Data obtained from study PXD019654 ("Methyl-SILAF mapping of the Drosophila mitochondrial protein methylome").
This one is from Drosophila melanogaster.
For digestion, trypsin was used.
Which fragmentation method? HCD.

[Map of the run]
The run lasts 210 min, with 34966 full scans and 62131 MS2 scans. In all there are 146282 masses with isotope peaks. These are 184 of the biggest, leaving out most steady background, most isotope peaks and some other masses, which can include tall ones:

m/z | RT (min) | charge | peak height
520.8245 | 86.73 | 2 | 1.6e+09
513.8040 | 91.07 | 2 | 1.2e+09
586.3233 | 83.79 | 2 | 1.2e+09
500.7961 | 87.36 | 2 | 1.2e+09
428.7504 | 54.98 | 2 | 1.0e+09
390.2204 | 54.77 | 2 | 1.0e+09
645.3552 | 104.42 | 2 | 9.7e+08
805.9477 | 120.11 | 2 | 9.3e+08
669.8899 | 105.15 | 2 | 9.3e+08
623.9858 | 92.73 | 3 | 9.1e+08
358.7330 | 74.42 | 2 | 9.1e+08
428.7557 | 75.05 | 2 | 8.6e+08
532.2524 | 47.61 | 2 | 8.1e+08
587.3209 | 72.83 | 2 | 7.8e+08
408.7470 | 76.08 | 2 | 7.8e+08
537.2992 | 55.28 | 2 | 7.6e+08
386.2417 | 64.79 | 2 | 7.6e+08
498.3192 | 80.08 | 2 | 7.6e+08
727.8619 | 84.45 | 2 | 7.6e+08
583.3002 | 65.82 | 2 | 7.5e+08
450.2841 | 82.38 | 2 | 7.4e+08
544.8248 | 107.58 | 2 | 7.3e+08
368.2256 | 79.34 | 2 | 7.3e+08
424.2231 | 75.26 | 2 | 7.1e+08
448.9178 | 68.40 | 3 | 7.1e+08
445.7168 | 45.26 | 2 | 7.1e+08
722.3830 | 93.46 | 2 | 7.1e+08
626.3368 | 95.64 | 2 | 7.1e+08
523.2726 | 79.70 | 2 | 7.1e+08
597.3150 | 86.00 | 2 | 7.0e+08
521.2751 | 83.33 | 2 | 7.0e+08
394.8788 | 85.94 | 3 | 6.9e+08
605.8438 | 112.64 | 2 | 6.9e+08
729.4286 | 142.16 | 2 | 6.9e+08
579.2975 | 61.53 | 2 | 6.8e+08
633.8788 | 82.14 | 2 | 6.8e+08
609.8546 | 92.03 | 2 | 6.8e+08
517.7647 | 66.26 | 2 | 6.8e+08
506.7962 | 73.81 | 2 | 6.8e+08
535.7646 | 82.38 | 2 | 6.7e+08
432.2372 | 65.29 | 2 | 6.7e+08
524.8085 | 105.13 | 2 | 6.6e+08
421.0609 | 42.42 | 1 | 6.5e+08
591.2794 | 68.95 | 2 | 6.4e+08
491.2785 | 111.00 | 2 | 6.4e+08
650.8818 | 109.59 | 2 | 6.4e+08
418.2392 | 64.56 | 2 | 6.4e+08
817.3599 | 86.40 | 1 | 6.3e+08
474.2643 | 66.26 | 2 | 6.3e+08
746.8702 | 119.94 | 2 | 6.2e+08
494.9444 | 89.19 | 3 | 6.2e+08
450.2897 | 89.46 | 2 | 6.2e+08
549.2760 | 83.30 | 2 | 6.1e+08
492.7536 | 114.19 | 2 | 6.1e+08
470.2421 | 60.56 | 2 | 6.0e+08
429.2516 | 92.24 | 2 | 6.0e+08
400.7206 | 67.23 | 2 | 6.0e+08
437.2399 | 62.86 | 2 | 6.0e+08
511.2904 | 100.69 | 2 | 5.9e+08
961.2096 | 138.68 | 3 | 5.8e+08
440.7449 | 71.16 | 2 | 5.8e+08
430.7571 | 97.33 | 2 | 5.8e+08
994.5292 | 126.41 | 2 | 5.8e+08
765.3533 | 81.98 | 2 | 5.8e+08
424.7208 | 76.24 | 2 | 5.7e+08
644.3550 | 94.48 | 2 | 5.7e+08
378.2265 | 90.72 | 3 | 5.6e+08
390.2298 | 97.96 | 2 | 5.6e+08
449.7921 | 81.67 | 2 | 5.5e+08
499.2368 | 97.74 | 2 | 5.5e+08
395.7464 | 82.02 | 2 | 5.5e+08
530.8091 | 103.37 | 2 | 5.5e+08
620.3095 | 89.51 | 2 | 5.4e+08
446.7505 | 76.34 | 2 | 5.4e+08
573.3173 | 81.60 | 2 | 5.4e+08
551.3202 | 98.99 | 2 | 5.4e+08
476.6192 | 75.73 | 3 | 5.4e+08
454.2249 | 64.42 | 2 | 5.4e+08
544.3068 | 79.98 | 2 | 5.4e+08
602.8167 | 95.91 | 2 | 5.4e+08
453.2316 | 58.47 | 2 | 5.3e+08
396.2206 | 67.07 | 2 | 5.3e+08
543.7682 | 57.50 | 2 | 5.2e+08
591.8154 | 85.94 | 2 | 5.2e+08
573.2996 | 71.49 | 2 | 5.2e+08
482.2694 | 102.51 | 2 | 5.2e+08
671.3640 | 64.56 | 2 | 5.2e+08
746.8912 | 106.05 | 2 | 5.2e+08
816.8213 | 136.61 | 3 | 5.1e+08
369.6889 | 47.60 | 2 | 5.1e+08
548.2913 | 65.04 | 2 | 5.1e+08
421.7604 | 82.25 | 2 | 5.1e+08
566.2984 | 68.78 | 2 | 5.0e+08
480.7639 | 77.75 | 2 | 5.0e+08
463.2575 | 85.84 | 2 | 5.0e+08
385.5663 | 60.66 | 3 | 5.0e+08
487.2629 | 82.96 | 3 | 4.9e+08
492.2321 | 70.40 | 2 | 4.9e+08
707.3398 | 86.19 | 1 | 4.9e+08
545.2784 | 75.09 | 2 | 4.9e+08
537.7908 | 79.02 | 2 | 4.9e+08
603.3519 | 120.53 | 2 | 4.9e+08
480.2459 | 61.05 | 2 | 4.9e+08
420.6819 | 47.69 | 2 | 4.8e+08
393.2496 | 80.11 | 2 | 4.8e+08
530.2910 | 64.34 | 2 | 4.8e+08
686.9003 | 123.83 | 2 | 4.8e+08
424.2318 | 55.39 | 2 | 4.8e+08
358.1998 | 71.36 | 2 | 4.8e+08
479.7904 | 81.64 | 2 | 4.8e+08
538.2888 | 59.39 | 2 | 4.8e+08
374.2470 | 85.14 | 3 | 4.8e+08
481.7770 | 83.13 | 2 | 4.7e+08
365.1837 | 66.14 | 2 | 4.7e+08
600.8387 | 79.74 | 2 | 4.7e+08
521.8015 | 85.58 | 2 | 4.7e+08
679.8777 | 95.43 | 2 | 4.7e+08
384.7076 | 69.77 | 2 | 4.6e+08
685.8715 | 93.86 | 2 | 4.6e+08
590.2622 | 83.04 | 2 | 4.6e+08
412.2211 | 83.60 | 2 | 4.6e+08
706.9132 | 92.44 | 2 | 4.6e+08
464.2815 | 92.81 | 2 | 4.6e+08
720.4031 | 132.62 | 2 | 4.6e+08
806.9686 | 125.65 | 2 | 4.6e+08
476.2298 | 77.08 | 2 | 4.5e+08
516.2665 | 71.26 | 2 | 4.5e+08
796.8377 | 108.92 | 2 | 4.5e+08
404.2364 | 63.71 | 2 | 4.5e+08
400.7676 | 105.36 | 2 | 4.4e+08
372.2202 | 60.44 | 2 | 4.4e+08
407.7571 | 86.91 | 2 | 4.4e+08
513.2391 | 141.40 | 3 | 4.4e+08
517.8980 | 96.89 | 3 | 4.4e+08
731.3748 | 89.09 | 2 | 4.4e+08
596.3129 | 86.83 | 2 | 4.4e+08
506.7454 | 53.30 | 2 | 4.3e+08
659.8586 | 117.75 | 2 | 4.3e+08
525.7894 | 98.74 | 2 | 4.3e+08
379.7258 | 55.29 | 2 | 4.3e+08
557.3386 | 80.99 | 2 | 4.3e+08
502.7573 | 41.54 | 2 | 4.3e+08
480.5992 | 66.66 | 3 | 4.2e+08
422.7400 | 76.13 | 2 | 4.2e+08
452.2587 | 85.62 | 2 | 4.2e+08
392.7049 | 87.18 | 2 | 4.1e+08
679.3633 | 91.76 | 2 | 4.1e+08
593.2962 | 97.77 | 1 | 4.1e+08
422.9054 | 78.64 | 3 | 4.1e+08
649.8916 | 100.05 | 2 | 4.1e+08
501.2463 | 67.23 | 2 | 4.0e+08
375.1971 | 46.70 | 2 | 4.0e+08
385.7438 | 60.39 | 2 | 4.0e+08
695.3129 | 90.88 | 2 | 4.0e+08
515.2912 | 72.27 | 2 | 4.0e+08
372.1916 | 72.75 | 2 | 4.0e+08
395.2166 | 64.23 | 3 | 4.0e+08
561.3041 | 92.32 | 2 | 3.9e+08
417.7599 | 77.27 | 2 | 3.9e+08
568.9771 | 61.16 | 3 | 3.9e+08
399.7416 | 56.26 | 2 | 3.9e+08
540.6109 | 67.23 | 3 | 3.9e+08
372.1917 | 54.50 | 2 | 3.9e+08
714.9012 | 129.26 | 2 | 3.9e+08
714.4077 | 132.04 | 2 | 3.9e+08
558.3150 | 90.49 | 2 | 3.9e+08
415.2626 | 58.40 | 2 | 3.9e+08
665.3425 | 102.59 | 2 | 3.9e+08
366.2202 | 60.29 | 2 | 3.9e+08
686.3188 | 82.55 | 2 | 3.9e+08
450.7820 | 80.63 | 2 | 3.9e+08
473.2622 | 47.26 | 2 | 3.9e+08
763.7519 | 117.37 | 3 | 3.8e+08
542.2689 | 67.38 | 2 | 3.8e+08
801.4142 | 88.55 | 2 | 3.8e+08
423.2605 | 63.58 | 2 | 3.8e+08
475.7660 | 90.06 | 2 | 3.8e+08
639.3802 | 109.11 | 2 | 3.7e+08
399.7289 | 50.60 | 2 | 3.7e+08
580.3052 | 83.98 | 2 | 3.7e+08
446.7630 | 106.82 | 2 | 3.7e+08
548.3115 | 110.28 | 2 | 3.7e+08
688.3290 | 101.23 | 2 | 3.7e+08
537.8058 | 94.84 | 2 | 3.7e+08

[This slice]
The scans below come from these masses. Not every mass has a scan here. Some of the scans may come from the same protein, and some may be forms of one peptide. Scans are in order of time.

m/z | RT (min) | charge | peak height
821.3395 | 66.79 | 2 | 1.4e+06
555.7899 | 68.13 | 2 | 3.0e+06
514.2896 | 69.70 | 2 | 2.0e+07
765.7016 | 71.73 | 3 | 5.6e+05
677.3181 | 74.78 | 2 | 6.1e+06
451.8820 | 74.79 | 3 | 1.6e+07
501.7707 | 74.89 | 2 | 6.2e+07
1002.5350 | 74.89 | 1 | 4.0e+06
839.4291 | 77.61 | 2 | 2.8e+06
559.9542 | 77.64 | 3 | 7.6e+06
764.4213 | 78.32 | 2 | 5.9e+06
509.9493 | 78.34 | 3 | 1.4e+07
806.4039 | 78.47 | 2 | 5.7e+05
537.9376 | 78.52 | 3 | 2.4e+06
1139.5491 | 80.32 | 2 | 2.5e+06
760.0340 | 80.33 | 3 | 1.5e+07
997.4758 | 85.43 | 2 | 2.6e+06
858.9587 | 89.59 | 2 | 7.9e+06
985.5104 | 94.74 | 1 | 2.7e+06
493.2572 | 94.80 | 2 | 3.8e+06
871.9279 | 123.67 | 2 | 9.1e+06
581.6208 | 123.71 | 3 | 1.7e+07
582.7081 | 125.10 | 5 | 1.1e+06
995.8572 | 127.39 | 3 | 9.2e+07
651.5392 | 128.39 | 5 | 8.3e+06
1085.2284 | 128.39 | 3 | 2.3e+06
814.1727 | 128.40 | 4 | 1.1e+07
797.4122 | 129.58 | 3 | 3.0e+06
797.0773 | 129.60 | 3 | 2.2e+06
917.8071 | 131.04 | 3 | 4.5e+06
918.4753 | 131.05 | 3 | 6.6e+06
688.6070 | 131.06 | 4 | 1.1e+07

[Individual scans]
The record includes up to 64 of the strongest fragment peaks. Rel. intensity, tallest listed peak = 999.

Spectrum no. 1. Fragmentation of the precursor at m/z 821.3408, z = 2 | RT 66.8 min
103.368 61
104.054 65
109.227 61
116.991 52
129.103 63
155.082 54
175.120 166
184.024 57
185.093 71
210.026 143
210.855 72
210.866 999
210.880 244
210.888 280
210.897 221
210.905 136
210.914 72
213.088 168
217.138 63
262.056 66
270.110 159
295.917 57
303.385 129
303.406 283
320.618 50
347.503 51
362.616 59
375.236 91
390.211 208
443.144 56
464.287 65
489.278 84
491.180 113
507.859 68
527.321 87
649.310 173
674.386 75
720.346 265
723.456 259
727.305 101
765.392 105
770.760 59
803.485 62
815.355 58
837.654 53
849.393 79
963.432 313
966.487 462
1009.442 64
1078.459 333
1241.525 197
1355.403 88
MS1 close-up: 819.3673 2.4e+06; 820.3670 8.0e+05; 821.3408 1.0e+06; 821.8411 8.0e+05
Sequence: MGPDYDNEAC[Carbamidomethyl]VSQR
Reliability: 99%
Source protein: FI24119p1 (CG9509-RA, T1W1X8)
Labelled peaks: 104.054: M immonium, 175.120: y1, 270.110: internal GPD, 390.211: y3, 489.278: y4, 491.180: internal PDYD, 649.310: y5, 720.346: y6, 727.305: y12^2, 849.393: y7, 963.432: y8, 1078.459: y9, 1241.525: y10

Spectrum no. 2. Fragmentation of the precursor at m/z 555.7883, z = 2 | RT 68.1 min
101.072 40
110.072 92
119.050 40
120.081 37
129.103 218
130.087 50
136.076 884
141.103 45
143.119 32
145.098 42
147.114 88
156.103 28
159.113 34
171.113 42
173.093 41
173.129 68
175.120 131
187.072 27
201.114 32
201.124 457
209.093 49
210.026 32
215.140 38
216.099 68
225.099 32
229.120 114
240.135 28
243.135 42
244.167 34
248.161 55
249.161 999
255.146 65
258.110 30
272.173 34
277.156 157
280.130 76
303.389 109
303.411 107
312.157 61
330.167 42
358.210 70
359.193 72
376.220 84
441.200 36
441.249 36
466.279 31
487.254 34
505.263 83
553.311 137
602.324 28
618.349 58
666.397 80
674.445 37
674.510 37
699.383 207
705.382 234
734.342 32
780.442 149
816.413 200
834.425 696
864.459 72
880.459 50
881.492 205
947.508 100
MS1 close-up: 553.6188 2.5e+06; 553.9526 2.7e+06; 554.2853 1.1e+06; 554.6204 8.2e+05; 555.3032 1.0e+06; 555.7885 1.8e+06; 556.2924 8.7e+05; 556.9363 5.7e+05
Sequence: YIESLEQTK
Reliability: 99%
Source protein: FI24119p1 (CG9509-RA, T1W1X8)
Labelled peaks: 101.072: Q immonium, 129.103: y1-H2O, 130.087: y1-NH3, 136.076: Y immonium, 147.114: y1, 173.129: internal SL-CO, 201.124: internal SL, 215.140: internal IE-CO, 243.135: internal IE, 248.161: y2, 249.161: a2, 258.110: internal EQ, 277.156: b2, 312.157: internal IES-H2O, 330.167: internal IES, 358.210: y3-H2O, 359.193: y3-NH3, 376.220: y3, 487.254: y4-H2O, 505.263: y4, 618.349: y5, 705.382: y6, 816.413: y7-H2O, 834.425: y7, 947.508: y8

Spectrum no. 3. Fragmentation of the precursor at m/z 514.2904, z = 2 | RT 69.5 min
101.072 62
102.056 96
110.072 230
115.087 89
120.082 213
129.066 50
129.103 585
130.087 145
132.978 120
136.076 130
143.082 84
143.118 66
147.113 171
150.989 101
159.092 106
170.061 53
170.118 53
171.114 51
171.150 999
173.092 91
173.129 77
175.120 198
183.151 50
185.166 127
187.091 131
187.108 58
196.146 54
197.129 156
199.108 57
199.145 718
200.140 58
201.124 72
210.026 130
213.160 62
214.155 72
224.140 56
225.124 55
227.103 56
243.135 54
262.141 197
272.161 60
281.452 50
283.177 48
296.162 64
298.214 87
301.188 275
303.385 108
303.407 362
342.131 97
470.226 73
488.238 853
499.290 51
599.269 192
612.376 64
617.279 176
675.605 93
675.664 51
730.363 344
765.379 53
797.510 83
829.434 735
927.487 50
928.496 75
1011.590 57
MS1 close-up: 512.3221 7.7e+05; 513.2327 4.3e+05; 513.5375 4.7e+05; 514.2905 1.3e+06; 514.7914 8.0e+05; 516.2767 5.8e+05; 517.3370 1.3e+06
Sequence: VVVLEPEDK
Reliability: 99%
Source protein: Sulfide:quinone oxidoreductase, mitochondrial (Sqor, Q9VZF6)
Labelled peaks: 102.056: E immonium, 129.103: y1-H2O, 130.087: y1-NH3, 147.113: y1, 171.150: a2, 185.166: internal VL-CO, 199.108: internal EP-CO, 199.145: b2, 213.160: internal VL, 225.124: internal LE-H2O, 227.103: internal EP, 243.135: internal LE, 262.141: y2, 298.214: b3, 342.131: internal PED, 470.226: y4-H2O, 488.238: y4, 599.269: y5-H2O, 617.279: y5, 730.363: y6, 829.434: y7, 928.496: y8

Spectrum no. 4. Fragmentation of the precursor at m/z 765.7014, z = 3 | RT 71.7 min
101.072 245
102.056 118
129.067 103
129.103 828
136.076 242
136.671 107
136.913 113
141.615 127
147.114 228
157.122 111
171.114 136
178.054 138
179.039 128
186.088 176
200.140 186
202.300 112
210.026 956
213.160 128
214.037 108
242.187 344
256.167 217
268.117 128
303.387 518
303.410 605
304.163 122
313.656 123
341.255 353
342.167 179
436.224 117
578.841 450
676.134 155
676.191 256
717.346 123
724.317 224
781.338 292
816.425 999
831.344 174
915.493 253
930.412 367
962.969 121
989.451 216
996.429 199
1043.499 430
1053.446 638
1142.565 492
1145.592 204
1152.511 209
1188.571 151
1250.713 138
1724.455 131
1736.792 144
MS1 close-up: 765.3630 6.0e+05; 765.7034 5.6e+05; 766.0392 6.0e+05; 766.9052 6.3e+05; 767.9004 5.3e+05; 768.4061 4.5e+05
Sequence: ERQEC[Carbamidomethyl]QVLVVGGGTGGC[Carbamidomethyl]AM[Oxidation]AAK isolated at M+1
Reliability: 90%
Source protein: Sulfide:quinone oxidoreductase, mitochondrial (Sqor, Q9VZF6)
Labelled peaks: 101.072: Q immonium, 102.056: a1, 129.103: y1-H2O, 147.114: y1, 200.140: y2-H2O, 256.167: internal VVG, 436.224: y4, 724.317: y7, 781.338: y8, 831.344: b6, 930.412: b7, 989.451: y12-CH4SO, 996.429: y11, 1043.499: b8, 1053.446: y12, 1142.565: b9, 1152.511: y13

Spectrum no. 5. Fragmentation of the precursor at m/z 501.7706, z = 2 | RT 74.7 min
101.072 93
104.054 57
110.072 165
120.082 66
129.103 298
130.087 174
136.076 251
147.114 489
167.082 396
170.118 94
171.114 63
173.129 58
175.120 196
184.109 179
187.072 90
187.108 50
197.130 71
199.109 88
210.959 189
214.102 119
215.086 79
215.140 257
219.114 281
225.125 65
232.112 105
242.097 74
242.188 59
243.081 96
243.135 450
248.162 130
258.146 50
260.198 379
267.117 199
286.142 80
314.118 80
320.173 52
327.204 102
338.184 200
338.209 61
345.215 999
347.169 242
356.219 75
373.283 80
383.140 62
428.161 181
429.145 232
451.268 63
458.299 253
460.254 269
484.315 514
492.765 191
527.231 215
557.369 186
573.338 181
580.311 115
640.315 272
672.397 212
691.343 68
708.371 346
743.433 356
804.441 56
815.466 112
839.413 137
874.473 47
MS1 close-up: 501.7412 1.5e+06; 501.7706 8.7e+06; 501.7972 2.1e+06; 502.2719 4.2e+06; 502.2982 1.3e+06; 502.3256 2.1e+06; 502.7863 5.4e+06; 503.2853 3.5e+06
Sequence: QMADVLPTK
Reliability: 99%
Source protein: Sulfide:quinone oxidoreductase, mitochondrial (Sqor, Q9VZF6)
Labelled peaks: 101.072: a1, 104.054: M immonium, 129.103: y1-H2O, 130.087: y1-NH3, 147.114: y1, 171.114: internal PT-CO, 187.072: internal AD, 199.109: internal PT, 232.112: a2, 242.097: b2-H2O, 243.081: b2-NH3, 248.162: y2, 286.142: internal ADV, 314.118: b3-NH3, 327.204: y3-H2O, 345.215: y3, 428.161: b4-H2O, 429.145: b4-NH3, 458.299: y4, 492.765: precursor-H2O^2, 527.231: b5-H2O, 557.369: y5, 640.315: b6-H2O, 672.397: y6, 743.433: y7, 874.473: y8

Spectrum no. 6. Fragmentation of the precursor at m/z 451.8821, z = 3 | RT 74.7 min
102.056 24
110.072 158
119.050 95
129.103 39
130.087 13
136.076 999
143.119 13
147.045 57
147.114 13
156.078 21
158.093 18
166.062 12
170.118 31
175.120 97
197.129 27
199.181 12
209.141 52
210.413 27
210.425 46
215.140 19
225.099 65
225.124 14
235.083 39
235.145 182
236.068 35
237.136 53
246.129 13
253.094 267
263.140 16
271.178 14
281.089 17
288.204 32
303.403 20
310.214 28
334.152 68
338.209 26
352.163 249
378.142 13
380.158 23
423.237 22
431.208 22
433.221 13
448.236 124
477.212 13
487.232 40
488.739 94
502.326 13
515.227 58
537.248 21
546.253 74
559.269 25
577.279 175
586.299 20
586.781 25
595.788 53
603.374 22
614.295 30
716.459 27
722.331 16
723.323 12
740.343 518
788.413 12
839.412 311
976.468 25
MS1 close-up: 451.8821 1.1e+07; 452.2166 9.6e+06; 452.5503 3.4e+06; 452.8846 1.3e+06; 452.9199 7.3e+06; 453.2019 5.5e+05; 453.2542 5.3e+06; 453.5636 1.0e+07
Sequence: YVDHVYEC[Carbamidomethyl]LR
Reliability: 99%
Source protein: Sulfide:quinone oxidoreductase, mitochondrial (Sqor, Q9VZF6)
Labelled peaks: 102.056: E immonium, 110.072: H immonium, 136.076: Y immonium, 158.093: y1-NH3, 175.120: y1, 209.141: internal HV-CO, 225.099: internal DH-CO, 235.145: a2, 237.136: internal HV, 253.094: internal DH, 263.140: b2, 271.178: y2-NH3, 288.204: y2, 352.163: internal VDH, 431.208: y3-NH3, 448.236: y3, 487.232: a4, 488.739: y7^2, 515.227: b4, 537.248: y8-H2O^2, 546.253: y8^2, 559.269: y4-H2O, 577.279: y4, 586.299: a5, 586.781: y9-H2O^2, 595.788: y9^2, 614.295: b5, 722.331: y5-H2O, 723.323: y5-NH3, 740.343: y5, 839.412: y6, 976.468: y7

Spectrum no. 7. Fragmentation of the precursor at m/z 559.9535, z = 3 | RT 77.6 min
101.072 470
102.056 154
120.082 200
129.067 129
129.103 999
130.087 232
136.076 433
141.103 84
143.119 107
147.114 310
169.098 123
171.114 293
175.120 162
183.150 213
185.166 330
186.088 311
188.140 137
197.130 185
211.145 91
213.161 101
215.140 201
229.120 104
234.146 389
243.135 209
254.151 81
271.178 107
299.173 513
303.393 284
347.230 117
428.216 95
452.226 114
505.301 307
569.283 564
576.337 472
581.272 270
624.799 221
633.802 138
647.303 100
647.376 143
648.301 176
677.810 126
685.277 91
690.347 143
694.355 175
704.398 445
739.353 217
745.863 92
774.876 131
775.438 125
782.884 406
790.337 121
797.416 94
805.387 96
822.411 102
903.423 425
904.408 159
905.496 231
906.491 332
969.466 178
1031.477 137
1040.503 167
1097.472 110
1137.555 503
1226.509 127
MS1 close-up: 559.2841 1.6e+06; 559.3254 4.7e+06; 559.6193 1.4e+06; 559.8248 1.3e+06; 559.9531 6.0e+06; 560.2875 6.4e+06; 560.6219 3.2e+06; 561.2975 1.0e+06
Sequence: IPIKEC[Carbamidomethyl]DQIENYR
Reliability: 90%
Source protein: FI24119p1 (CG9509-RA, T1W1X8)
Labelled peaks: 101.072: Q immonium, 102.056: E immonium, 136.076: Y immonium, 175.120: y1, 183.150: a2, 211.145: b2, 452.226: y3, 581.272: y4, 677.810: y10^2, 694.355: y5, 782.884: y12^2, 805.387: y6-NH3, 822.411: y6, 1097.472: y8, 1226.509: y9

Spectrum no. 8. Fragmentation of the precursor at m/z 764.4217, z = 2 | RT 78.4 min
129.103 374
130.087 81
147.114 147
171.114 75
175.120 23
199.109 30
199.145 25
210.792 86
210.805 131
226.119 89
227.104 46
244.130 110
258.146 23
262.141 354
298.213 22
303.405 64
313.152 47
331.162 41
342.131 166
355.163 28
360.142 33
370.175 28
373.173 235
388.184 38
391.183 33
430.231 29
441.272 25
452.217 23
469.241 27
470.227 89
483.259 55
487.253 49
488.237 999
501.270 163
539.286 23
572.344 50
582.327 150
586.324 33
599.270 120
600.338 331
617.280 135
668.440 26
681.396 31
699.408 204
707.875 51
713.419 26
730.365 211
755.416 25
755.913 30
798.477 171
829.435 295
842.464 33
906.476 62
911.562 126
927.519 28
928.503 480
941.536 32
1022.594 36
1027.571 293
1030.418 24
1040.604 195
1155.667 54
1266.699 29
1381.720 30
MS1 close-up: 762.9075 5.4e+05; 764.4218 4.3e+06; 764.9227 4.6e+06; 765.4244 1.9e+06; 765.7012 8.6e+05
Against scan 3, the neutral mass is about 500.26 Da heavier. Recurring here: scan 3's y1, y2, y4, y5, y6, y7 and y8. Moved by the same mass: scan 3's b2 to 699.408 (b7 here), b3 to 798.477 (b8 here).
Sequence: LGSDKVVVLEPEDK
Reliability: 99%
Source protein: Sulfide:quinone oxidoreductase, mitochondrial (Sqor, Q9VZF6)
Labelled peaks: 129.103: y1-H2O, 130.087: y1-NH3, 147.114: y1, 171.114: b2, 199.109: internal EP-CO, 199.145: internal VV, 227.104: internal EP, 244.130: y2-H2O, 258.146: b3, 262.141: y2, 298.213: internal VVV, 313.152: internal SDK-H2O, 331.162: internal SDK, 342.131: internal PED, 355.163: b4-H2O, 373.173: b4, 388.184: internal GSDK, 391.183: y3, 430.231: internal SDKV, 441.272: internal VVLE, 470.227: y4-H2O, 483.259: b5-H2O, 488.237: y4, 501.270: b5, 572.344: a6, 582.327: b6-H2O, 599.270: y5-H2O, 600.338: b6, 617.280: y5, 681.396: b7-H2O, 699.408: b7, 707.875: y13^2, 730.365: y6, 755.416: precursor-H2O^2, 755.913: precursor-NH3^2, 798.477: b8, 829.435: y7, 911.562: b9, 928.503: y8, 1022.594: b10-H2O, 1027.571: y9, 1040.604: b10, 1155.667: y10, 1266.699: b12, 1381.720: b13

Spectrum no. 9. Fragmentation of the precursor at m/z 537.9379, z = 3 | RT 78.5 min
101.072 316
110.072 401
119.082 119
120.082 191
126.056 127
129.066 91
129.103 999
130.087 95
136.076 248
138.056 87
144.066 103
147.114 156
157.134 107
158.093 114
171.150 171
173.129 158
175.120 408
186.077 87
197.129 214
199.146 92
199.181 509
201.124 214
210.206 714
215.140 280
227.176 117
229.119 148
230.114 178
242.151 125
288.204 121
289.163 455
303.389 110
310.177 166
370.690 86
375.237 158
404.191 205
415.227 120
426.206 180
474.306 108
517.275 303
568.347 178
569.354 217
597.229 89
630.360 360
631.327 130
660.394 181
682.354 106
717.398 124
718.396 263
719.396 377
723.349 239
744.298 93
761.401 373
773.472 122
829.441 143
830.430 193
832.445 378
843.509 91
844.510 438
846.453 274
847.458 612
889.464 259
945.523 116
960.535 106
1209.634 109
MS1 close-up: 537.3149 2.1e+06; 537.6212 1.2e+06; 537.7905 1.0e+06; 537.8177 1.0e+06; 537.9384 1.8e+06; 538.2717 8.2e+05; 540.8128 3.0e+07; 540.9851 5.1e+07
Sequence: KDNDIHQMIIDGGR
Reliability: 99%
Source protein: FI24119p1 (CG9509-RA, T1W1X8)
Labelled peaks: 101.072: Q immonium, 110.072: H immonium, 158.093: y1-NH3, 175.120: y1, 289.163: y3, 404.191: y4, 426.206: b7^2, 517.275: y5, 630.360: y6, 723.349: b6, 761.401: y7, 889.464: y8

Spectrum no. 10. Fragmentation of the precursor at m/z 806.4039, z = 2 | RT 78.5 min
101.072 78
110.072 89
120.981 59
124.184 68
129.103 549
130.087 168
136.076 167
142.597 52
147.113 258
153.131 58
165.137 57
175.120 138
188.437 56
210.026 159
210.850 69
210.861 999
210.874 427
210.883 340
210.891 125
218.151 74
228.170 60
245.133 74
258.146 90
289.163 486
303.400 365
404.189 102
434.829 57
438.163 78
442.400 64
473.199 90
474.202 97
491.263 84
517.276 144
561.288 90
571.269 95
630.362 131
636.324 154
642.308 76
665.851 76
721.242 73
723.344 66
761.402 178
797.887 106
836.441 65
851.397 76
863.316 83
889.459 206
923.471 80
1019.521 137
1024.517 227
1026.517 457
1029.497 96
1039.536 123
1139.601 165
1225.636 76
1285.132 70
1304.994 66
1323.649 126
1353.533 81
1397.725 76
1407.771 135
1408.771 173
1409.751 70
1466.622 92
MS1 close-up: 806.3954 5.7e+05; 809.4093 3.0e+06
The same neutral mass as scan 9, at another charge and at about the same time. The peaks in common include that scan's b6, y1, y3, y4, y5, y6, y7 and y8.
Sequence: KDNDIHQMIIDGGR
Reliability: 99%
Source protein: FI24119p1 (CG9509-RA, T1W1X8)
Labelled peaks: 101.072: Q immonium, 110.072: H immonium, 175.120: y1, 289.163: y3, 404.189: y4, 473.199: b4, 517.276: y5, 630.362: y6, 723.344: b6, 761.402: y7, 797.887: precursor-NH3^2, 851.397: b7, 889.459: y8, 1026.517: y9, 1139.601: y10, 1323.649: b11

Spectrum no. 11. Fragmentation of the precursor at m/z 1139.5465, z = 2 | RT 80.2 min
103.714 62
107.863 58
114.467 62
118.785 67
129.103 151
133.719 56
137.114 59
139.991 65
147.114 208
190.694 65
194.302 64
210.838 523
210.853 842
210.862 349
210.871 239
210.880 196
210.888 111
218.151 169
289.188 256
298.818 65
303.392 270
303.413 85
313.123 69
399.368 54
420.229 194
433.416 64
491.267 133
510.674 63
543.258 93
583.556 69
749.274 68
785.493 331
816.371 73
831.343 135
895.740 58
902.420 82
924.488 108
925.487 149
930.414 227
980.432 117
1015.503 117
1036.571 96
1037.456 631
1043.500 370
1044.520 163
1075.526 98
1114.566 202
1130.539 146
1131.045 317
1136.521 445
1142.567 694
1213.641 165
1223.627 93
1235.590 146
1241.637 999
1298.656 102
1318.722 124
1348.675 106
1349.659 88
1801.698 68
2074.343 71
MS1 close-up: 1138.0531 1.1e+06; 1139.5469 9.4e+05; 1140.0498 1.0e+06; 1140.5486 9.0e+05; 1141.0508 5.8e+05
Sequence: ERQEC[Carbamidomethyl]QVLVVGGGTGGC[Carbamidomethyl]AMAAK
Reliability: 99%
Source protein: Sulfide:quinone oxidoreductase, mitochondrial (Sqor, Q9VZF6)
Labelled peaks: 129.103: y1-H2O, 147.114: y1, 218.151: y2, 289.188: y3, 420.229: y4, 491.267: y5, 543.258: b4, 831.343: b6, 902.420: a7, 930.414: b7, 980.432: y11, 1015.503: a8, 1037.456: y12, 1043.500: b8, 1114.566: a9, 1130.539: precursor-H2O^2, 1131.045: precursor-H2O^2 isotope, 1136.521: y13, 1142.567: b9, 1213.641: a10, 1223.627: b10-H2O, 1235.590: y14, 1241.637: b10, 1298.656: b11, 1348.675: y15

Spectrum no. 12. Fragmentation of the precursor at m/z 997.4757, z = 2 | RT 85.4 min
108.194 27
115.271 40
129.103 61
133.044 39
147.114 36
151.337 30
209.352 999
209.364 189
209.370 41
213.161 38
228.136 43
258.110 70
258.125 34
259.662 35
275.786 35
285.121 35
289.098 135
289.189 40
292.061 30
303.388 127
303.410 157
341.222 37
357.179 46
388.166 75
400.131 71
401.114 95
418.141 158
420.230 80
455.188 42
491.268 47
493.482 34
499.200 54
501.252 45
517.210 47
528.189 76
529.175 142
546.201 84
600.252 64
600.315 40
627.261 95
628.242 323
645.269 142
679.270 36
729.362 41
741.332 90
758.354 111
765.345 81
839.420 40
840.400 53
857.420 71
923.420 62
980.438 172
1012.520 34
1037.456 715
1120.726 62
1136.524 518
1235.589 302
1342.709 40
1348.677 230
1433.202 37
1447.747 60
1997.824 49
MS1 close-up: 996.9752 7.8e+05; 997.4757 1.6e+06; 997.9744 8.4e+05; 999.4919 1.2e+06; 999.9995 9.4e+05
Sequence: QEC[Carbamidomethyl]QVLVVGGGTGGC[Carbamidomethyl]AMAAK isolated at M+1
Reliability: 99%
Source protein: Sulfide:quinone oxidoreductase, mitochondrial (Sqor, Q9VZF6)
Labelled peaks: 129.103: y1-H2O, 133.044: C(cam) immonium, 147.114: y1, 213.161: internal VL, 228.136: internal QV, 258.110: b2, 289.098: internal C[Carbamidomethyl]Q, 289.189: y3, 341.222: internal QVL, 388.166: internal C[Carbamidomethyl]QV, 400.131: b3-H2O, 401.114: b3-NH3, 418.141: b3, 420.230: y4, 491.268: y5, 501.252: internal C[Carbamidomethyl]QVL, 517.210: internal EC[Carbamidomethyl]QV, 528.189: b4-H2O, 529.175: b4-NH3, 546.201: b4, 627.261: b5-H2O, 628.242: b5-NH3, 645.269: b5, 741.332: b6-NH3, 758.354: b6, 765.345: y8, 839.420: b7-H2O, 840.400: b7-NH3, 857.420: b7, 923.420: y10, 980.438: y11, 1037.456: y12, 1136.524: y13, 1235.589: y14, 1348.677: y15, 1447.747: y16

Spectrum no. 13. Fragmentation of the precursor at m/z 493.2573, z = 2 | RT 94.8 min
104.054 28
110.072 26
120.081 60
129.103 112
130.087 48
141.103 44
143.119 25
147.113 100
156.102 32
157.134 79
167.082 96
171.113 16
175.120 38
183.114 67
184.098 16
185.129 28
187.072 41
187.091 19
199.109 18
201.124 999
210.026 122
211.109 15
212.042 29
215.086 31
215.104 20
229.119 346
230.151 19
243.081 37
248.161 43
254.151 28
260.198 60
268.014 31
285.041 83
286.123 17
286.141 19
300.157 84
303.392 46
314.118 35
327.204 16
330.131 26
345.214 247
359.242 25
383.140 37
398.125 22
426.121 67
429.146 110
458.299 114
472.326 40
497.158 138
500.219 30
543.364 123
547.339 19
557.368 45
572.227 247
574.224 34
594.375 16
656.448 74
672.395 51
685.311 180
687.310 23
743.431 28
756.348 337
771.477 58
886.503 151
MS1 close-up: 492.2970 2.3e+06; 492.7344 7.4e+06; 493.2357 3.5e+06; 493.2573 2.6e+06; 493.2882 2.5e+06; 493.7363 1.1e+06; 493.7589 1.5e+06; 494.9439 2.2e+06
Compared with scan 5, this peptide measures about 17.03 Da lighter. Shared peaks include scan 5's y1, y2, y3, y4, y5, y6 and y7.
Sequence: [Gln->pyro-Glu]-QMADVLPTK
Reliability: 99%
Source protein: Sulfide:quinone oxidoreductase, mitochondrial (Sqor, Q9VZF6)
Labelled peaks: 104.054: M immonium, 129.103: y1-H2O, 130.087: y1-NH3, 147.113: y1, 215.086: a2, 230.151: y2-H2O, 243.081: b2, 248.161: y2, 286.123: a3, 314.118: b3, 327.204: y3-H2O, 345.214: y3, 429.146: b4, 458.299: y4, 557.368: y5, 672.395: y6, 743.431: y7

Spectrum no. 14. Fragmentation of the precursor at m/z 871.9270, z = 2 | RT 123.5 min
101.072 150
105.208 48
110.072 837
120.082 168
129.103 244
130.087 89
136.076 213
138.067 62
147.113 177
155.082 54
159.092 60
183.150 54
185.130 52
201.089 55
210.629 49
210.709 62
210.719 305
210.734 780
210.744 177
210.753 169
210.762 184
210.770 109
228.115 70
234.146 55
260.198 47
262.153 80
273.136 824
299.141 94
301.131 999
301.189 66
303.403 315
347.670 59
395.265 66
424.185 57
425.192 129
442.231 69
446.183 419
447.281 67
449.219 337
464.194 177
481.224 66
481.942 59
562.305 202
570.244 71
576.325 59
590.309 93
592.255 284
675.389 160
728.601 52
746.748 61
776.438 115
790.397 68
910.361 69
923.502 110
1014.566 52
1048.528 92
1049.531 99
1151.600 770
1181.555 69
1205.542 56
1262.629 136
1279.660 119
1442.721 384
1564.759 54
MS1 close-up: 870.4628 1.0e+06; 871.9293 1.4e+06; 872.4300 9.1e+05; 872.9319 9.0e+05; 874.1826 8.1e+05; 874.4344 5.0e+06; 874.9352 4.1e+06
Sequence: HYYQPMFTLIGGGMK
Reliability: 99%
Source protein: Sulfide:quinone oxidoreductase, mitochondrial (Sqor, Q9VZF6)
Labelled peaks: 101.072: Q immonium, 110.072: H immonium, 120.082: F immonium, 129.103: y1-H2O, 130.087: y1-NH3, 136.076: Y immonium, 147.113: y1, 273.136: a2, 301.131: b2, 446.183: b3-H2O, 449.219: y5, 464.194: b3, 562.305: y6, 592.255: b4, 675.389: y7, 776.438: y8, 923.502: y9, 1151.600: y11, 1181.555: b9, 1262.629: y12-NH3, 1279.660: y12, 1442.721: y13

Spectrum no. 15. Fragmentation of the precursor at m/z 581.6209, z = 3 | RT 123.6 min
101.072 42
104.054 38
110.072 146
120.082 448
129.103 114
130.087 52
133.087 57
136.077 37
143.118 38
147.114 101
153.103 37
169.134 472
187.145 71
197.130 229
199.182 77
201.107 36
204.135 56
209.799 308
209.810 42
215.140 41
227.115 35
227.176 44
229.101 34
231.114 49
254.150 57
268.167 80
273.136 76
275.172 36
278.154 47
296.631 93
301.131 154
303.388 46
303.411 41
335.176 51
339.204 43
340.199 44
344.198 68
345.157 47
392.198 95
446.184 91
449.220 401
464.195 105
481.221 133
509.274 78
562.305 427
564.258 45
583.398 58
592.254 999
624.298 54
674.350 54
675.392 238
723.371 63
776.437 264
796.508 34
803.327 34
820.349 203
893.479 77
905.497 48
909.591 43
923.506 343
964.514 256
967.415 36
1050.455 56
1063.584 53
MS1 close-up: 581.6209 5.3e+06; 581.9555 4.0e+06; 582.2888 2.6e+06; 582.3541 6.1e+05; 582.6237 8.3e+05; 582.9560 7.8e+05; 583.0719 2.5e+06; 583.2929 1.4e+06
The same neutral mass as scan 14, at another charge and at about the same time. The peaks in common include that scan's b3, b4, y1, y5, y6, y7, y8 and y9.
Sequence: HYYQPMFTLIGGGMK
Reliability: 99%
Source protein: Sulfide:quinone oxidoreductase, mitochondrial (Sqor, Q9VZF6)
Labelled peaks: 101.072: Q immonium, 104.054: M immonium, 110.072: H immonium, 120.082: F immonium, 129.103: y1-H2O, 130.087: y1-NH3, 136.077: Y immonium, 147.114: y1, 187.145: internal TL-CO, 197.130: internal TL-H2O, 199.182: internal LI-CO, 201.107: internal PM-CO, 215.140: internal TL, 227.176: internal LI, 229.101: internal PM, 273.136: a2, 278.154: y2, 296.631: b4^2, 301.131: b2, 335.176: y3, 345.157: b5^2, 392.198: y4, 446.184: b3-H2O, 449.220: y5, 464.195: b3, 562.305: y6, 564.258: a4, 592.254: b4, 675.392: y7, 776.437: y8, 803.327: b6-NH3, 820.349: b6, 905.497: y9-H2O, 923.506: y9, 967.415: b7, 1050.455: b8-H2O

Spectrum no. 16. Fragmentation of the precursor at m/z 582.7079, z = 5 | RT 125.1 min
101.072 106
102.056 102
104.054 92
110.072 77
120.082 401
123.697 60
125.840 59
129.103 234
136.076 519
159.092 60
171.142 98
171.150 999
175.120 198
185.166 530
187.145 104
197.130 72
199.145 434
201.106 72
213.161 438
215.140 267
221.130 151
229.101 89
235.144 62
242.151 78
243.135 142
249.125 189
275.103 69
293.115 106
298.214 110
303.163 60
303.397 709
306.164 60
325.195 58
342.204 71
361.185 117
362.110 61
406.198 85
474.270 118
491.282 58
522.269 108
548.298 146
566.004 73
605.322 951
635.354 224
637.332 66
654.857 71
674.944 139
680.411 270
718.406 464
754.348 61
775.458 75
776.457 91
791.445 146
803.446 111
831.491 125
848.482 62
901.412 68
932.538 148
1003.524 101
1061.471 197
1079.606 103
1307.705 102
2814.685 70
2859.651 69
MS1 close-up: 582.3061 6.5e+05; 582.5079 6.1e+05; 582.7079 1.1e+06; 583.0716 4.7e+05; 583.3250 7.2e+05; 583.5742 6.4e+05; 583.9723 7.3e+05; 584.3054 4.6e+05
Sequence: VVVLEPEDKHYYQPMFTLIGGGMKR isolated at M+2
Reliability: 90%
Source protein: Sulfide:quinone oxidoreductase, mitochondrial (Sqor, Q9VZF6)
Labelled peaks: 101.072: Q immonium, 102.056: E immonium, 104.054: M immonium, 110.072: H immonium, 120.082: F immonium, 136.076: Y immonium, 171.150: a2, 175.120: y1, 185.166: internal VL-CO, 187.145: internal TL-CO, 197.130: internal TL-H2O, 199.145: b2, 201.106: internal PM-CO, 213.161: internal VL, 215.140: internal TL, 221.130: internal FT-CO, 229.101: internal PM, 243.135: internal LE, 249.125: internal FT, 298.214: b3, 303.163: y6^2, 342.204: internal VLE, 491.282: y4, 548.298: y5, 605.322: y6, 718.406: y7, 831.491: y8, 932.538: y9, 1079.606: y10, 1307.705: y12

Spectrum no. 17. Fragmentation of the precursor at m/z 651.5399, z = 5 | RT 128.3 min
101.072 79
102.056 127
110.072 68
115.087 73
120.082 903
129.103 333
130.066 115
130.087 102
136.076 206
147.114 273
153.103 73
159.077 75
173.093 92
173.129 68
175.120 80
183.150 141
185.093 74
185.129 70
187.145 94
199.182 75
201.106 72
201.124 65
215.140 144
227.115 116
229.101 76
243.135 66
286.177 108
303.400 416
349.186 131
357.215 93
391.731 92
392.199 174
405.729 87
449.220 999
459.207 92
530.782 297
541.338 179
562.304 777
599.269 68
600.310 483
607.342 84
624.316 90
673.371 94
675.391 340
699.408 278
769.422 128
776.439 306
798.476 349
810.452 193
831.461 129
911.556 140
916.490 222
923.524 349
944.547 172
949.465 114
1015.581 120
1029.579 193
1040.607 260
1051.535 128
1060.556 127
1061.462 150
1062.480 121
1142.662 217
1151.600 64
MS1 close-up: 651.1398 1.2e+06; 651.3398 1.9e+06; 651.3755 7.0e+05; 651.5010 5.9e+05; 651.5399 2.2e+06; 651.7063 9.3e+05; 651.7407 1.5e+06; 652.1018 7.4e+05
Sequence: LGSDKVVVLEPEDKHYYQPMFTLIGGGMK isolated at M+2
Reliability: 80%
Other possibilities: LGSDKVVVLEPEDKHYYQ[Deamidated]PMFTLIGGGMK isolated at M+1 (5%)
Source protein: Sulfide:quinone oxidoreductase, mitochondrial (Sqor, Q9VZF6)
Labelled peaks, assuming the first: 101.072: Q immonium, 102.056: E immonium, 110.072: H immonium, 120.082: F immonium, 129.103: y1-H2O, 130.087: y1-NH3, 136.076: Y immonium, 147.114: y1, 153.103: b2-H2O, 187.145: internal TL-CO, 201.106: internal PM-CO, 215.140: internal TL, 229.101: internal PM, 243.135: internal LE, 392.199: y4, 449.220: y5, 562.304: y6, 624.316: y16^3, 675.391: y7, 699.408: b7, 776.439: y8, 798.476: b8, 911.556: b9, 1040.607: b10, 1151.600: y11

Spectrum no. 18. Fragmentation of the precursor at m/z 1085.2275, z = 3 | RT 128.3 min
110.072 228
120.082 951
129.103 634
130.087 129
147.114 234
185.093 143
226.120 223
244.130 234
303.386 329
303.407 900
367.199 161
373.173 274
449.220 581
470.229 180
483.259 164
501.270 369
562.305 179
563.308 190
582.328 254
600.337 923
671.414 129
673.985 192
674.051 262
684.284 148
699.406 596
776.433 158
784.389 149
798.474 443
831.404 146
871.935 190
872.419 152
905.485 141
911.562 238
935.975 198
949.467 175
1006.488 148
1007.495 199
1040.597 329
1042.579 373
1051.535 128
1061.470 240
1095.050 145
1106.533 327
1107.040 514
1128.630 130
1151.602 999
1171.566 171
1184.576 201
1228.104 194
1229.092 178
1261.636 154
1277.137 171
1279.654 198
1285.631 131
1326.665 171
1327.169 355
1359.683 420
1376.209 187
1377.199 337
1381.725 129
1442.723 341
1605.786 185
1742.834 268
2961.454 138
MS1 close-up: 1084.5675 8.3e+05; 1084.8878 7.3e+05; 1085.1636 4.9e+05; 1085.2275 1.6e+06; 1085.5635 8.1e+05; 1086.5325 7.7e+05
Sequence: LGSDKVVVLEPEDKHYYQPMFTLIGGGMK isolated at M+2
Reliability: 99%
Source protein: Sulfide:quinone oxidoreductase, mitochondrial (Sqor, Q9VZF6)
Labelled peaks: 110.072: H immonium, 120.082: F immonium, 129.103: y1-H2O, 130.087: y1-NH3, 147.114: y1, 226.120: internal QP, 244.130: internal DK, 373.173: b4, 449.220: y5, 470.229: internal PEDK, 483.259: b5-H2O, 501.270: b5, 562.305: y6, 563.308: y6 isotope, 582.328: b6-H2O, 600.337: b6, 671.414: a7, 699.406: b7, 776.433: y8, 798.474: b8, 871.935: y15^2, 905.485: b16^2, 911.562: b9, 935.975: y16^2, 1040.597: b10, 1106.533: y19^2, 1107.040: y19^2 isotope, 1151.602: y11, 1261.636: y12-H2O, 1277.137: y22^2, 1279.654: y12, 1326.665: y23^2, 1327.169: y23^2 isotope, 1376.209: y24^2, 1381.725: b13, 1442.723: y13, 1605.786: y14, 1742.834: y15

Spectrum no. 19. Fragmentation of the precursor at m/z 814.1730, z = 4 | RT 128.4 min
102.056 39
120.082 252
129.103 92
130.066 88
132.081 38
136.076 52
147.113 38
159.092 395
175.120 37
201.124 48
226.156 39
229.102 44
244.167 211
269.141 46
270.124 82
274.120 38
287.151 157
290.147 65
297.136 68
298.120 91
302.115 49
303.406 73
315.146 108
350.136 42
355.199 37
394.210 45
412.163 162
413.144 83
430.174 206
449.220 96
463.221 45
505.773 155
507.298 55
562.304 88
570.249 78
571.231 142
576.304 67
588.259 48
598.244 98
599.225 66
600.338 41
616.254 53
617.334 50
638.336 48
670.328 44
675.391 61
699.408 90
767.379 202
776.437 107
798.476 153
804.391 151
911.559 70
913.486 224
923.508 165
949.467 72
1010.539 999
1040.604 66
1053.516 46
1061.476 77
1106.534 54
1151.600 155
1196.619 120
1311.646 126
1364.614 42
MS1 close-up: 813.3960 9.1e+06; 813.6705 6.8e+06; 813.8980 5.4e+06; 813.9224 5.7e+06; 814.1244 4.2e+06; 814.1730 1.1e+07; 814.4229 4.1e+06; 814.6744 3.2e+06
Sequence: LGSDKVVVLEPEDKHYYQPMFTLIGGGMK isolated at M+2
Reliability: 90%
Source protein: Sulfide:quinone oxidoreductase, mitochondrial (Sqor, Q9VZF6)
Labelled peaks: 102.056: E immonium, 120.082: F immonium, 129.103: y1-H2O, 136.076: Y immonium, 147.113: y1, 449.220: y5, 562.304: y6, 576.304: y11^2, 600.338: b6, 675.391: y7, 699.408: b7, 776.437: y8, 798.476: b8, 911.559: b9, 923.508: y9, 1040.604: b10, 1106.534: y19^2, 1151.600: y11

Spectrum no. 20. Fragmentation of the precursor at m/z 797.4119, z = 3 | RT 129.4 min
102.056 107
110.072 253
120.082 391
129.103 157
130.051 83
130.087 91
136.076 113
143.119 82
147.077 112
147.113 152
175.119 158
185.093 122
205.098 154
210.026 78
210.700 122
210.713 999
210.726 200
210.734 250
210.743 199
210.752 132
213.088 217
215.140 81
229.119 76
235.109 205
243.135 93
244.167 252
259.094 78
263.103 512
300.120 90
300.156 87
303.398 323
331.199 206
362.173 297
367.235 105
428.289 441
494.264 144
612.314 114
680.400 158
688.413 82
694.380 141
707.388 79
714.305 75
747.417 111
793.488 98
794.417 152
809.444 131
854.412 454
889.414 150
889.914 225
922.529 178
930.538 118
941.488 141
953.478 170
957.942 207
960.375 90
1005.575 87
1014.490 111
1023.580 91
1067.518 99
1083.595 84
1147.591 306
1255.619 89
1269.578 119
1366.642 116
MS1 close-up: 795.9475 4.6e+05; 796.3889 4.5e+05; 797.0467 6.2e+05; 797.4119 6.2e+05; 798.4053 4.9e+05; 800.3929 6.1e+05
Sequence: IPGLVEALETPDSNVC[Carbamidomethyl]SIYSPK isolated at M+1
Reliability: 98%
Source protein: Sulfide:quinone oxidoreductase, mitochondrial (Sqor, Q9VZF6)
Labelled peaks: 102.056: E immonium, 129.103: y1-H2O, 130.087: y1-NH3, 136.076: Y immonium, 147.113: y1, 244.167: y2, 300.120: internal PDS, 300.156: internal VEA, 331.199: y3, 367.235: internal PGLV, 494.264: y4, 680.400: b7, 694.380: y6, 793.488: b8, 854.412: y7, 922.529: b9, 953.478: y8, 1005.575: b10-H2O, 1023.580: b10, 1067.518: y9, 1269.578: y11, 1366.642: y12

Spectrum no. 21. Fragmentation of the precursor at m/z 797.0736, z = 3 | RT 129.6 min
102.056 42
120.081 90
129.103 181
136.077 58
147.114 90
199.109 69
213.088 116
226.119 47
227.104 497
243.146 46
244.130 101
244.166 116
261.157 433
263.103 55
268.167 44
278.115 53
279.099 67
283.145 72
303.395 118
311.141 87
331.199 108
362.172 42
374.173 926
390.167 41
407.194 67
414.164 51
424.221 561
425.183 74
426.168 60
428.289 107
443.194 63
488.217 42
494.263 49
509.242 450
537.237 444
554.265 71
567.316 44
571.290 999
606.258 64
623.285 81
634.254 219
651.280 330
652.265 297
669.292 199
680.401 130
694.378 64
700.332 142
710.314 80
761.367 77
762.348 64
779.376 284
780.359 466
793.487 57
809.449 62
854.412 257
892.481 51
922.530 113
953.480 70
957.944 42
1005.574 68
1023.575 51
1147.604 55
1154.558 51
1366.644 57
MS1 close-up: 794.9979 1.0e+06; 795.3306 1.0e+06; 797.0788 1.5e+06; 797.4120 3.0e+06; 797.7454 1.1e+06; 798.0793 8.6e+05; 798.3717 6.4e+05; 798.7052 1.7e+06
Sequence: IPGLVEALETPDSNVC[Carbamidomethyl]SIYSPK
Reliability: 90%
Source protein: Sulfide:quinone oxidoreductase, mitochondrial (Sqor, Q9VZF6)
Labelled peaks: 102.056: E immonium, 129.103: y1-H2O, 136.077: Y immonium, 147.114: y1, 244.166: y2, 268.167: b3, 331.199: y3, 494.263: y4, 680.401: b7, 694.378: y6, 793.487: b8, 854.412: y7, 922.530: b9, 953.480: y8, 1005.574: b10-H2O, 1023.575: b10, 1154.558: y10, 1366.644: y12

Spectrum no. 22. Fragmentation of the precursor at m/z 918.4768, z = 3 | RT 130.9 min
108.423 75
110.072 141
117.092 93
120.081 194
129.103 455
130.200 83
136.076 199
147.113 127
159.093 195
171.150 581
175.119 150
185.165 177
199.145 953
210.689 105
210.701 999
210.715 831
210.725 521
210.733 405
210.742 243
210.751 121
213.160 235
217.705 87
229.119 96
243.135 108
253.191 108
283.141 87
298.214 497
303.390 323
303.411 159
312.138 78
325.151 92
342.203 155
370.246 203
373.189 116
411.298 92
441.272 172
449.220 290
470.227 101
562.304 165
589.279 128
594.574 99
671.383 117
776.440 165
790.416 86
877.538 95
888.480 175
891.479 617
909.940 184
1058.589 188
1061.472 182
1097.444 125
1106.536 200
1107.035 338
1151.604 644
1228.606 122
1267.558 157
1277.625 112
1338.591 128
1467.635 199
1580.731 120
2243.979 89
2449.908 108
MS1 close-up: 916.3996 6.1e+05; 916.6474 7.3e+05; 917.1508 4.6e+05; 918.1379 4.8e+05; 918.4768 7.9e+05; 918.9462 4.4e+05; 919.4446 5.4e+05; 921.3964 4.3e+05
Sequence: VVVLEPEDKHYYQPMFTLIGGGMK isolated at M+2
Reliability: 90%
Source protein: Sulfide:quinone oxidoreductase, mitochondrial (Sqor, Q9VZF6)
Labelled peaks: 110.072: H immonium, 120.081: F immonium, 129.103: y1-H2O, 136.076: Y immonium, 147.113: y1, 171.150: a2, 199.145: b2, 298.214: b3, 342.203: internal VLE, 411.298: b4, 441.272: internal VVLE, 449.220: y5, 470.227: internal PEDK, 562.304: y6, 776.440: y8, 1106.536: y19^2, 1107.035: y19^2 isotope, 1151.604: y11

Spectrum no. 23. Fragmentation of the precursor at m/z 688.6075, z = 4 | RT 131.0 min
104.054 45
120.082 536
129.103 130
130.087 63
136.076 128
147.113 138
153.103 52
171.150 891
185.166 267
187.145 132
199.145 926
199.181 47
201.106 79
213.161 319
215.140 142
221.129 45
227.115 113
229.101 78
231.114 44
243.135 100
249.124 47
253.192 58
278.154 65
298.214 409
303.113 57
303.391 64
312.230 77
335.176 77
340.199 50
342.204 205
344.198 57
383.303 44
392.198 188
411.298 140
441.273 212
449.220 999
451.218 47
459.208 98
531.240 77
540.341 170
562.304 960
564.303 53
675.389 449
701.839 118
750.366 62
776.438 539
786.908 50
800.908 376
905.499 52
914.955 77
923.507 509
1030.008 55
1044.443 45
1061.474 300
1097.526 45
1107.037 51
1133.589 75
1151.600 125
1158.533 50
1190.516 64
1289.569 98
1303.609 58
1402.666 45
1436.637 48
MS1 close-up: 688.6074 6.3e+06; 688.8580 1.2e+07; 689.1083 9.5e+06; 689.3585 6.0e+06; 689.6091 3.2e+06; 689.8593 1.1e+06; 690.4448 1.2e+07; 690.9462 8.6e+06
Relative to scan 15, this peptide measures about 1008.56 Da heavier. Recurring here: scan 15's y2, y3, y4, y5, y6, y7, y8 and y9. Moved by the same mass, divided by the ion's charge: scan 15's b4^2 to 800.908 (b13^2 here).
Sequence: VVVLEPEDKHYYQPMFTLIGGGMK
Reliability: 99%
Source protein: Sulfide:quinone oxidoreductase, mitochondrial (Sqor, Q9VZF6)
Labelled peaks: 104.054: M immonium, 120.082: F immonium, 129.103: y1-H2O, 130.087: y1-NH3, 136.076: Y immonium, 147.113: y1, 171.150: a2, 185.166: internal VL-CO, 187.145: internal TL-CO, 199.145: b2, 201.106: internal PM-CO, 213.161: internal VL, 215.140: internal TL, 221.129: internal FT-CO, 229.101: internal PM, 231.114: internal FT-H2O, 243.135: internal LE, 249.124: internal FT, 278.154: y2, 298.214: b3, 303.113: internal GGGM, 312.230: internal VVL, 335.176: y3, 342.204: internal VLE, 383.303: a4, 392.198: y4, 411.298: b4, 441.273: internal VVLE, 449.220: y5, 540.341: b5, 562.304: y6, 675.389: y7, 776.438: y8, 800.908: b13^2, 905.499: y9-H2O, 914.955: b15^2, 923.507: y9, 1030.008: b17-H2O^2, 1097.526: y19-H2O^2, 1133.589: y11-H2O, 1151.600: y11

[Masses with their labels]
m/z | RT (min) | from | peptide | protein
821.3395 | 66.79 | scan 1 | MGPDYDNEAC[Carbamidomethyl]VSQR | FI24119p1 (T1W1X8)
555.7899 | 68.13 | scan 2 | YIESLEQTK | FI24119p1 (T1W1X8)
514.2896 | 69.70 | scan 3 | VVVLEPEDK | Sqor
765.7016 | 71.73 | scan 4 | ERQEC[Carbamidomethyl]QVLVVGGGTGGC[Carbamidomethyl]AM[Oxidation]AAK isolated at M+1 | Sqor
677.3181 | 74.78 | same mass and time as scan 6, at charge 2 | YVDHVYEC[Carbamidomethyl]LR | Sqor
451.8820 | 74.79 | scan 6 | YVDHVYEC[Carbamidomethyl]LR | Sqor
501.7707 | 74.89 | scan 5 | QMADVLPTK | Sqor
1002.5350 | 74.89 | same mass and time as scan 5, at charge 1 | QMADVLPTK | Sqor
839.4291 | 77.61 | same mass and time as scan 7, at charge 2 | IPIKEC[Carbamidomethyl]DQIENYR | FI24119p1 (T1W1X8)
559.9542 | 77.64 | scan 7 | IPIKEC[Carbamidomethyl]DQIENYR | FI24119p1 (T1W1X8)
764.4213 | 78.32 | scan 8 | LGSDKVVVLEPEDK | Sqor
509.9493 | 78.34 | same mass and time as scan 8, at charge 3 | LGSDKVVVLEPEDK | Sqor
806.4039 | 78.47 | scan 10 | KDNDIHQMIIDGGR | FI24119p1 (T1W1X8)
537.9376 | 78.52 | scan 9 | KDNDIHQMIIDGGR | FI24119p1 (T1W1X8)
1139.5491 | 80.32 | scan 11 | ERQEC[Carbamidomethyl]QVLVVGGGTGGC[Carbamidomethyl]AMAAK | Sqor
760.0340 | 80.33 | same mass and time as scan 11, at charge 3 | ERQEC[Carbamidomethyl]QVLVVGGGTGGC[Carbamidomethyl]AMAAK | Sqor
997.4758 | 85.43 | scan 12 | QEC[Carbamidomethyl]QVLVVGGGTGGC[Carbamidomethyl]AMAAK isolated at M+1 | Sqor
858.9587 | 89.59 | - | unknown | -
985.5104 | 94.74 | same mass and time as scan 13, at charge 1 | [Gln->pyro-Glu]-QMADVLPTK | Sqor
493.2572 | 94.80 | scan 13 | [Gln->pyro-Glu]-QMADVLPTK | Sqor
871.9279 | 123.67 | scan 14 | HYYQPMFTLIGGGMK | Sqor
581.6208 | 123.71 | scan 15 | HYYQPMFTLIGGGMK | Sqor
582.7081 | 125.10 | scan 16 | VVVLEPEDKHYYQPMFTLIGGGMKR isolated at M+2 | Sqor
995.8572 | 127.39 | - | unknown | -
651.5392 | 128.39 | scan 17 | LGSDKVVVLEPEDKHYYQPMFTLIGGGMK isolated at M+2 (uncertain) | Sqor
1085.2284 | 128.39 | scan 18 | LGSDKVVVLEPEDKHYYQPMFTLIGGGMK isolated at M+2 | Sqor
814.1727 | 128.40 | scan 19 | LGSDKVVVLEPEDKHYYQPMFTLIGGGMK isolated at M+2 | Sqor
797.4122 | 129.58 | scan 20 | IPGLVEALETPDSNVC[Carbamidomethyl]SIYSPK isolated at M+1 | Sqor
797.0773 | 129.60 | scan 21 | IPGLVEALETPDSNVC[Carbamidomethyl]SIYSPK | Sqor
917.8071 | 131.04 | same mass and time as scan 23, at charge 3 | VVVLEPEDKHYYQPMFTLIGGGMK | Sqor
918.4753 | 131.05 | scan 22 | VVVLEPEDKHYYQPMFTLIGGGMK isolated at M+2 | Sqor
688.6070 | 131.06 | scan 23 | VVVLEPEDKHYYQPMFTLIGGGMK | Sqor

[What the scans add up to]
- Scans 1, 2, 7, 9 and 10: 4 peptides of FI24119p1 (CG9509-RA, T1W1X8). These scans cover residues 234-247, 530-538, 550-562 and 587-600 of its 665 residues.
- Scans 3, 4, 5, 6, 8, 11, 12, 13, 14, 15, 16, 17, 18, 19, 20, 21, 22 and 23: 11 peptides of Sulfide:quinone oxidoreductase, mitochondrial (Sqor, Q9VZF6). These scans cover residues 40-61, 66-95, 102-110 and 154-185 of its 457 residues.